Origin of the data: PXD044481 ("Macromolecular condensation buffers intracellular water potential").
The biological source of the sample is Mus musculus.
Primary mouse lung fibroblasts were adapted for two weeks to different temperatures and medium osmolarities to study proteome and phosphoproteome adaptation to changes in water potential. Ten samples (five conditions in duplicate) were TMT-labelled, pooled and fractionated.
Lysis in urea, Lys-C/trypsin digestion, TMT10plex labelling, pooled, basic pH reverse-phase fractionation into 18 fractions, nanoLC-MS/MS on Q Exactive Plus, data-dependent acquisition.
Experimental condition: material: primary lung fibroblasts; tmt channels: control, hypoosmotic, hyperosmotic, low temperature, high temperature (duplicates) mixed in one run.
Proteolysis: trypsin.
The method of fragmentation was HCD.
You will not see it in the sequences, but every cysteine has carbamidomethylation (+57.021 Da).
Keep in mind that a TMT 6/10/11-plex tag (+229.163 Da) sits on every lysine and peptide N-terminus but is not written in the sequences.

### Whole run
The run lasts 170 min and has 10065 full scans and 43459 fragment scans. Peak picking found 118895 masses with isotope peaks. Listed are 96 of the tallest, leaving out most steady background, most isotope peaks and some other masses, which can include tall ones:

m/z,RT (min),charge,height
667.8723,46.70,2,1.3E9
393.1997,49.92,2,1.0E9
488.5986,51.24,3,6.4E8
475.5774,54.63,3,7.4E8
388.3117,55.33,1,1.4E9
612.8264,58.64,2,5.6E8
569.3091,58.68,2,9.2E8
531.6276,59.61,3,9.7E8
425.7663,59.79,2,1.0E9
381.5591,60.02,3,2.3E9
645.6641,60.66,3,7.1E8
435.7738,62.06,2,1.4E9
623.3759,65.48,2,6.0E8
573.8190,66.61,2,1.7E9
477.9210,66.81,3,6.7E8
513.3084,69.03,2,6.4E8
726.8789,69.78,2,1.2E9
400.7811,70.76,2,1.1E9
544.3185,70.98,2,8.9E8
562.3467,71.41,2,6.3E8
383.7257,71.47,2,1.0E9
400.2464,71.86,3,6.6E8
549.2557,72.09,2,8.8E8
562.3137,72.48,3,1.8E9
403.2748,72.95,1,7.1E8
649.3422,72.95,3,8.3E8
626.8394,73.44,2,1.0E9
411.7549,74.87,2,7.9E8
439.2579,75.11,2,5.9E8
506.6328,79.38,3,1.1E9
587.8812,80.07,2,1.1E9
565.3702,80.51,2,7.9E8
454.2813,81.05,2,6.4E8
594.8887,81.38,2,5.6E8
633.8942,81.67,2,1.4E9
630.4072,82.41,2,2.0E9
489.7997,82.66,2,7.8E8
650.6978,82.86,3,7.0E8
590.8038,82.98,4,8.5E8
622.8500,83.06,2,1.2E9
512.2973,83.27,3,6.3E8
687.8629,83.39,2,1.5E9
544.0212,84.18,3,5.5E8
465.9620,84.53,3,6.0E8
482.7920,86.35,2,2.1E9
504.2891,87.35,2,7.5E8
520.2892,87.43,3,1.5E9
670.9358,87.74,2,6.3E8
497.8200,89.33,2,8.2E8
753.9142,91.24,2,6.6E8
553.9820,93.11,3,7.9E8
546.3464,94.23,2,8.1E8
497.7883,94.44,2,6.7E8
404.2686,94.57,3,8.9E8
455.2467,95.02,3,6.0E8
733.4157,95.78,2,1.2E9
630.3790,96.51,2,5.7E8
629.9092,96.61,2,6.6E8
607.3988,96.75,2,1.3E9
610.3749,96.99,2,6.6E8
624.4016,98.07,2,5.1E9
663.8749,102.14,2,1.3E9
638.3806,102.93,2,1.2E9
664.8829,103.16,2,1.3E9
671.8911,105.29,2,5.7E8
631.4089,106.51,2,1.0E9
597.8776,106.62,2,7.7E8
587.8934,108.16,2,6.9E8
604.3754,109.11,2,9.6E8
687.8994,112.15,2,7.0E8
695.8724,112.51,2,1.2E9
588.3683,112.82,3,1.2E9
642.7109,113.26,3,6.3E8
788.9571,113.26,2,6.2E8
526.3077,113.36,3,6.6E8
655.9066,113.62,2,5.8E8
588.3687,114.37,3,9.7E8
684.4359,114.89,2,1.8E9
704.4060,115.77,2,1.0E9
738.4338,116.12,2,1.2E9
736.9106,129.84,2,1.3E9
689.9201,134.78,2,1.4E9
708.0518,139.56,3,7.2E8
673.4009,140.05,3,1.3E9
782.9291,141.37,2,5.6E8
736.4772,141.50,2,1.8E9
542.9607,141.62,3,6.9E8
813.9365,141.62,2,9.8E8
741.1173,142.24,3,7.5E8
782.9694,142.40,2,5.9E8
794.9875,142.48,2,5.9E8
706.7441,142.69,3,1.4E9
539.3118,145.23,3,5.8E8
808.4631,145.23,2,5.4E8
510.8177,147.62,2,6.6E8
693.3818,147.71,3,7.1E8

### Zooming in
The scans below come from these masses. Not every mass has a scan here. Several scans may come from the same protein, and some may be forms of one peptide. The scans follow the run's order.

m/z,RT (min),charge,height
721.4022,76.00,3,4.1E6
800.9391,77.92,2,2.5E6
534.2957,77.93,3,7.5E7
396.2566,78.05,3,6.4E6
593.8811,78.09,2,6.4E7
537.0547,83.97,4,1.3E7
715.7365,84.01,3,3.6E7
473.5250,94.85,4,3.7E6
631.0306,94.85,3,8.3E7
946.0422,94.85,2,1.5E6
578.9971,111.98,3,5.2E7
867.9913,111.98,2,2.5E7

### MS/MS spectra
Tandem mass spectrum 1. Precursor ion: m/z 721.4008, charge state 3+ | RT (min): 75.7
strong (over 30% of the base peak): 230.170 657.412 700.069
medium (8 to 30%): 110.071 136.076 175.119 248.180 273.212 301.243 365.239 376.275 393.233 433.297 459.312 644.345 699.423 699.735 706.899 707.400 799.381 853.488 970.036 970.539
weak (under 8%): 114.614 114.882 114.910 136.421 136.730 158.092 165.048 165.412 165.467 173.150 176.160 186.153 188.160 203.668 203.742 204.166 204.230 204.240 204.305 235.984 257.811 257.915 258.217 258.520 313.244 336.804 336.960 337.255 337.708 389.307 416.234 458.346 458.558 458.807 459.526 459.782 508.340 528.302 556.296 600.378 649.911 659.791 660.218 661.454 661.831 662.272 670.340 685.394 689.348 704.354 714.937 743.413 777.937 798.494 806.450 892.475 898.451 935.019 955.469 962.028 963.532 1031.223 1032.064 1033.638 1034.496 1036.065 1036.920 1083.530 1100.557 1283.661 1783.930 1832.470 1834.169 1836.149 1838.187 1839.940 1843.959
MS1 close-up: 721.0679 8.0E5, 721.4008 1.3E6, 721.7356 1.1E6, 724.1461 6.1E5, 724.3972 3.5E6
Candidate sequences:
* YYNEVGQKPTM[Oxidation]K at M+1 (prob. 75%)
* YYNEVGQKP[Oxidation]TMK at M+1 (prob. 10%)
From: Ferrochelatase, mitochondrial (Fech, P22315)
Assigned peaks for the first candidate:
230.170 → tag ion
700.069 → parent-64^3+ M+1
657.412 → y4-64
376.275 → y1
699.735 → parent-64^3+
393.233 → b1
799.381 → b4
365.239 → a1
136.076 → imm. Y
459.312 → y2-64
898.451 → b5
556.296 → b2
670.340 → b3
955.469 → b6
1083.530 → b7
528.302 → a2

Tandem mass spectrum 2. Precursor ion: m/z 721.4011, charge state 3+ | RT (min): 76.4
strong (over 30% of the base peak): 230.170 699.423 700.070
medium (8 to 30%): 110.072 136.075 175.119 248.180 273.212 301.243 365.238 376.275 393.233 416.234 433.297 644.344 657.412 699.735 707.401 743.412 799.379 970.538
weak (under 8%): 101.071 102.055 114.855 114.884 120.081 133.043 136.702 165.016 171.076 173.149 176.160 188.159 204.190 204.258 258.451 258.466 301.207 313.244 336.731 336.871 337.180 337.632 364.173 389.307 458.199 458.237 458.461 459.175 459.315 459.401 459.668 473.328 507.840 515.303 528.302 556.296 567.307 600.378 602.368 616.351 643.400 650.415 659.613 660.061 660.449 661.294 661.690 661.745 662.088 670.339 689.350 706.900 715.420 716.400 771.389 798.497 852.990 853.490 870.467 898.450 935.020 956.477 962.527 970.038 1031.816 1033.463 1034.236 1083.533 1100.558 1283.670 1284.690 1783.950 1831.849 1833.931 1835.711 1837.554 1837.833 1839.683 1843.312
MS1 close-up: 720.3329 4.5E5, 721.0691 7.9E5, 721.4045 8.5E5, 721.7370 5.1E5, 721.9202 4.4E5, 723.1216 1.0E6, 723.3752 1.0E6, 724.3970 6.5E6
Candidate sequences:
* YYNEVGQKPTM[Oxidation]K at M+1 (prob. 65%)
* YYNEVGQKP[Oxidation]TMK at M+1 (prob. 5%)
From: Ferrochelatase, mitochondrial (Fech, P22315), if the peptide is right
Assigned peaks for the first candidate:
230.170 → tag ion
700.070 → parent-64^3+ M+1
376.275 → y1
657.412 → y4-64
699.735 → parent-64^3+
393.233 → b1
799.379 → b4
365.238 → a1
136.075 → imm. Y
556.296 → b2
898.450 → b5
670.339 → b3
459.315 → y2-64
771.389 → a4
1083.533 → b7
102.055 → imm. E
101.071 → imm. Q
528.302 → a2

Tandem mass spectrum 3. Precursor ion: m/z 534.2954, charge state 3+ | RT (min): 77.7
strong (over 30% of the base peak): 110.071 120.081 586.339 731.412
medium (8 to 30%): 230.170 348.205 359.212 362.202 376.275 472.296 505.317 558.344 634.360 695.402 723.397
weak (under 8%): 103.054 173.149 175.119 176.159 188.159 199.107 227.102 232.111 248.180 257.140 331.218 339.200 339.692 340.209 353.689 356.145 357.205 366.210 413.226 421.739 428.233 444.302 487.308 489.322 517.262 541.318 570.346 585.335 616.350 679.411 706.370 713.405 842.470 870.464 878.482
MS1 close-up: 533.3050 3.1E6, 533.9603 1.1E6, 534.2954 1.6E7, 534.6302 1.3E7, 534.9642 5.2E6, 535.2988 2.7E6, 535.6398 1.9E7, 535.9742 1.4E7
Candidate sequences:
* ELNHFPEEK (prob. 99%)
From: Ferrochelatase, mitochondrial (Fech, P22315)
Assigned peaks:
110.071 → imm. H
586.339 → b3
120.081 → imm. F
731.412 → y4
230.170 → tag ion
505.317 → y2
376.275 → y1
634.360 → y3
362.202 → b4^2+
723.397 → b4
695.402 → a4
472.296 → b2
359.212 → b1
558.344 → a3
366.210 → y4^2+
199.107 → int. PE-28
227.102 → int. PE
706.370 → b4-17
616.350 → y3-18
353.689 → b4-17^2+
331.218 → a1
444.302 → a2
487.308 → y2-18
842.470 → a5
357.205 → y4-18^2+
870.464 → b5
356.145 → int. PEE
878.482 → y5
713.405 → y4-18

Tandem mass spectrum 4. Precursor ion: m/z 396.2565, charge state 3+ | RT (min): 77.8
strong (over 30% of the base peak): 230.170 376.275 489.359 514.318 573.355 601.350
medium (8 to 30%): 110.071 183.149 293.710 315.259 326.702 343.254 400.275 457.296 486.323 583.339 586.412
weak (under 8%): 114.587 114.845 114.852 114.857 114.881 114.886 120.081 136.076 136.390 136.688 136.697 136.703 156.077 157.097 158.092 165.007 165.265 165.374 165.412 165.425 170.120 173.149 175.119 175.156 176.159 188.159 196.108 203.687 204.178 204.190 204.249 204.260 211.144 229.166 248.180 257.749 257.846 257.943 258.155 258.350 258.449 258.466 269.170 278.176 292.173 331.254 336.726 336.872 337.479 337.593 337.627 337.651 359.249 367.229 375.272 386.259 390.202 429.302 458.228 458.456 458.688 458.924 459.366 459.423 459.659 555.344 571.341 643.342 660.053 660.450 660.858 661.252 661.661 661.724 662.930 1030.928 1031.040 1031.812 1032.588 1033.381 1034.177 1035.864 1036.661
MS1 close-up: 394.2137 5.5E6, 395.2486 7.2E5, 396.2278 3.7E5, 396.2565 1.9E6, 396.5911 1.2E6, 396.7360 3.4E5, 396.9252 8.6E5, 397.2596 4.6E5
Candidate sequences:
* IGGGSPIK (prob. 99%)
From: Ferrochelatase, mitochondrial (Fech, P22315)
Assigned peaks:
376.275 → y1
489.359 → y2
230.170 → tag ion
514.318 → b4
573.355 → a5
601.350 → b5
183.149 → int. PI-28
457.296 → b3
583.339 → b5-18
586.412 → y3
343.254 → b1
400.275 → b2
486.323 → a4
315.259 → a1
293.710 → y3^2+
429.302 → a3
211.144 → int. PI
359.249 → y1-17

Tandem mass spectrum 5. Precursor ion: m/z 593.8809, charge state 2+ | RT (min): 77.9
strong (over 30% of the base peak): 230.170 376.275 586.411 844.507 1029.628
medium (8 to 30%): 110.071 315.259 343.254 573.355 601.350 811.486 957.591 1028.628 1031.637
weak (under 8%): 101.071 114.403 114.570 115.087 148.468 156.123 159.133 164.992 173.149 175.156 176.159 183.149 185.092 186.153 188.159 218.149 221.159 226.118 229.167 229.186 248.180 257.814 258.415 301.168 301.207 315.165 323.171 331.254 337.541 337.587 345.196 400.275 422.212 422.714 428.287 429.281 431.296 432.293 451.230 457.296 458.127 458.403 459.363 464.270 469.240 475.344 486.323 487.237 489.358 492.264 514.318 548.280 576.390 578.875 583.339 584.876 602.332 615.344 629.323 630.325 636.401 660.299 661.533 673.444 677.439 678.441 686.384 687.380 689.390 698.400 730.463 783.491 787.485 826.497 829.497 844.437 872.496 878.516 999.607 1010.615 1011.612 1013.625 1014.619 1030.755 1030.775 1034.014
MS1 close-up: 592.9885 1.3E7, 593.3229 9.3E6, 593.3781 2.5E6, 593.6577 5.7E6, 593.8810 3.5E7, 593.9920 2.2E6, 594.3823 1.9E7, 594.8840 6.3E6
The same neutral mass as scan 4, in a different charge state and at about the same time. The peaks in common include that scan's b1, b2, b3, b4, b5, y1, y2 and y3.
Candidate sequences:
* IGGGSPIK (prob. 99%)
From: Ferrochelatase, mitochondrial (Fech, P22315)
Assigned peaks:
230.170 → tag ion
376.275 → y1
844.507 → y7
586.411 → y3
315.259 → a1
601.350 → b5
343.254 → b1
573.355 → a5
811.486 → b7
783.491 → a7
400.275 → b2
514.318 → b4
787.485 → y6
673.444 → y4
457.296 → b3
730.463 → y5
584.876 → parent-18^2+
489.358 → y2
583.339 → b5-18
826.497 → y7-18
486.323 → a4
698.400 → b6

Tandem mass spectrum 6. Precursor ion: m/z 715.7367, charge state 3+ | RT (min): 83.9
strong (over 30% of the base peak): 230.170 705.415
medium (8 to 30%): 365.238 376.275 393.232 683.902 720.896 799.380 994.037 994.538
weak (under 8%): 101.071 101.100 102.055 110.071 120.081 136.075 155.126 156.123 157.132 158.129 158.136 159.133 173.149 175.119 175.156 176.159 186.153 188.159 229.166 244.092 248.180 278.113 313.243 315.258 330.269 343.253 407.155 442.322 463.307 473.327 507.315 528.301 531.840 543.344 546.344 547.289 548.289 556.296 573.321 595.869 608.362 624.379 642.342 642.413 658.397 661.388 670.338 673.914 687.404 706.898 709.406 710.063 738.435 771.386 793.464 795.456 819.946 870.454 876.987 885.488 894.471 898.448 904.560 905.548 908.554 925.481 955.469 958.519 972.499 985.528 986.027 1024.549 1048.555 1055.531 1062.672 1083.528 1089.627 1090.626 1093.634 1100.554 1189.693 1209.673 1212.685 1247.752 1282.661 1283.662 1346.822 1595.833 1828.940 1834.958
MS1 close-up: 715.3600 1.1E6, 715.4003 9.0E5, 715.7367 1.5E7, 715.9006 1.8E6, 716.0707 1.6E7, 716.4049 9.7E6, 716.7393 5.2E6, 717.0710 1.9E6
Candidate sequences:
* YYNEVGQKPTMK (prob. 99%)
From: Ferrochelatase, mitochondrial (Fech, P22315)
Assigned peaks:
230.170 → tag ion
705.415 → y4
393.232 → b1
799.380 → b4
376.275 → y1
365.238 → a1
720.896 → b8^2+
556.296 → b2
624.379 → y7^2+
507.315 → y2
898.448 → b5
670.338 → b3
1083.528 → b7
771.386 → a4
531.840 → y5^2+
136.075 → imm. Y
673.914 → y8^2+
876.987 → y11^2+
608.362 → y3
955.469 → b6
795.456 → y10^2+
710.063 → parent-17^3+
1247.752 → y7
528.301 → a2
543.344 → int. GQK
1055.531 → a7
278.113 → int. YN
738.435 → y9^2+
1062.672 → y5
407.155 → int. YNE
870.454 → a5
595.869 → y6^2+
819.946 → b10^2+
244.092 → int. NE
687.404 → y4-18
642.342 → a3
642.413 → int. VGQK
102.055 → imm. E
101.071 → imm. Q
1346.822 → y8

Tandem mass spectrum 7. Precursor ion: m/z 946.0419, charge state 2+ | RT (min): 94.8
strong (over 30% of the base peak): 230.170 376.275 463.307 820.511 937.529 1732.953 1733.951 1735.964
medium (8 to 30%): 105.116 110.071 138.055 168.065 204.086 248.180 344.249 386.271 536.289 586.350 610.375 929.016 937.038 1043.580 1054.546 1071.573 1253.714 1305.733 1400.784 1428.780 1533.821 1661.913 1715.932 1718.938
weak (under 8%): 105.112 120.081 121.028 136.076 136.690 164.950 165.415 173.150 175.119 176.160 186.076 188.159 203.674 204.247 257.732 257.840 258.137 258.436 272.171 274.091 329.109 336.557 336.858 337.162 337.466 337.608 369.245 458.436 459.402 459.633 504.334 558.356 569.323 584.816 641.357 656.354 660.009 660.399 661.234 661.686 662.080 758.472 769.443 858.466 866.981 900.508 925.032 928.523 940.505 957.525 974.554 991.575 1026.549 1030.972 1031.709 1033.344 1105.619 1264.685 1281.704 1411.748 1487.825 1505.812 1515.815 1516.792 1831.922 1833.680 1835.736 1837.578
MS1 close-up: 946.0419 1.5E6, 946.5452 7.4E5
Candidate sequences:
* RAESLNGNPLFSK (prob. 99%)
From: Ferrochelatase, mitochondrial (Fech, P22315)
Assigned peaks:
230.170 → tag ion
937.529 → parent-17^2+
820.511 → y5
463.307 → y2
376.275 → y1
610.375 → y3
1071.573 → b8
1054.546 → b8-17
536.289 → b8^2+
937.038 → parent-18^2+
586.350 → b3
386.271 → b1
1253.714 → a10
1400.784 → a11
1043.580 → a8
1428.780 → b11
1305.733 → y10
558.356 → a3
656.354 → b4-17
584.816 → b9^2+
1281.704 → b10
900.508 → b6
1515.815 → b12
569.323 → b3-17
1505.812 → y12
957.525 → b7
641.357 → b10^2+
991.575 → y7
974.554 → y7-17
120.081 → imm. F
940.505 → b7-17
1411.748 → b11-17
1105.619 → y8
1264.685 → b10-17
769.443 → b5-17

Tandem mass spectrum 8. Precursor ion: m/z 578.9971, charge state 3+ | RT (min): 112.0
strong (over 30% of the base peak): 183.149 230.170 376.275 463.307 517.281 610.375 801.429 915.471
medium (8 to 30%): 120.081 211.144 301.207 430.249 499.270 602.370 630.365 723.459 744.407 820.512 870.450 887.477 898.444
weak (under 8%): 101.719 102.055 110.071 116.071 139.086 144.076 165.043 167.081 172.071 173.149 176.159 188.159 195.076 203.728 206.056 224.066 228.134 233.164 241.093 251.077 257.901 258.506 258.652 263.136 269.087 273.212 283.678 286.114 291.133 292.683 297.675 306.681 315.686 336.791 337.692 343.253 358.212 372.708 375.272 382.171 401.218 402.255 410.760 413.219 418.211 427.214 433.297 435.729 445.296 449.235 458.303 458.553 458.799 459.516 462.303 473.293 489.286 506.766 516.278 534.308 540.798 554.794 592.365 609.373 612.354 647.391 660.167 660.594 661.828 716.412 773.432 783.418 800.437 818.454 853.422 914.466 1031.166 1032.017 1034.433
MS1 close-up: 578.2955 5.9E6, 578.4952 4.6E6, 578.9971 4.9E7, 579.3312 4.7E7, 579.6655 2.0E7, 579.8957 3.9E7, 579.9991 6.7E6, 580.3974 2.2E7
Compared with scan 7, this peptide measures about 156.10 Da lighter. Recurring here: that scan's y1, y2, y3 and y5. Shifted by that mass: that scan's b3 to 430.249 (b2 here), b6 to 744.407 (b5 here), b7 to 801.429 (b6 here), b8 to 915.471 (b7 here).
Candidate sequences:
* AESLNGNPLFSK (prob. 99%)
From: Ferrochelatase, mitochondrial (Fech, P22315)
Assigned peaks:
610.375 → y3
463.307 → y2
915.471 → b7
517.281 → b3
183.149 → int. PL-28
230.170 → tag ion
801.429 → b6
376.275 → y1
630.365 → b4
430.249 → b2
820.512 → y5
744.407 → b5
723.459 → y4
211.144 → int. PL
120.081 → imm. F
499.270 → b3-18
887.477 → a7
898.444 → b7-17
602.370 → a4
301.207 → b1
172.071 → int. NG
612.354 → b4-18
489.286 → a3
592.365 → y3-18
273.212 → a1
783.418 → b6-18
716.412 → a5
402.255 → a2
286.114 → int. NGN
410.760 → y5^2+
144.076 → int. NG-28
445.296 → y2-18
102.055 → imm. E
773.432 → a6
228.134 → int. LN
358.212 → int. PLF

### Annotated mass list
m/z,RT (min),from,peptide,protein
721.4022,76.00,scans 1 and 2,YYNEVGQKPTM[Oxidation]K at M+1 (site uncertain),Fech
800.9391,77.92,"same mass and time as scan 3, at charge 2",ELNHFPEEK,Fech
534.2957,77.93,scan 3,ELNHFPEEK,Fech
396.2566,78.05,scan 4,IGGGSPIK,Fech
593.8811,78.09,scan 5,IGGGSPIK,Fech
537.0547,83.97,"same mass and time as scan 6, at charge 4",YYNEVGQKPTMK,Fech
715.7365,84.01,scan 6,YYNEVGQKPTMK,Fech
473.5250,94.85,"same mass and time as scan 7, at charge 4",RAESLNGNPLFSK,Fech
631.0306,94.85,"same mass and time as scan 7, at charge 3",RAESLNGNPLFSK,Fech
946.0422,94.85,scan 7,RAESLNGNPLFSK,Fech
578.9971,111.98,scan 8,AESLNGNPLFSK,Fech
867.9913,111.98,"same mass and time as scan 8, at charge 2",AESLNGNPLFSK,Fech

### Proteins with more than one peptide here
- Scans 1, 3, 4, 5, 6, 7 and 8: 5 peptides of Ferrochelatase, mitochondrial (Fech, P22315). These scans cover residues 125-132, 208-219, 243-251 and 366-378 of its 422 residues. Scan 2 may belong here too.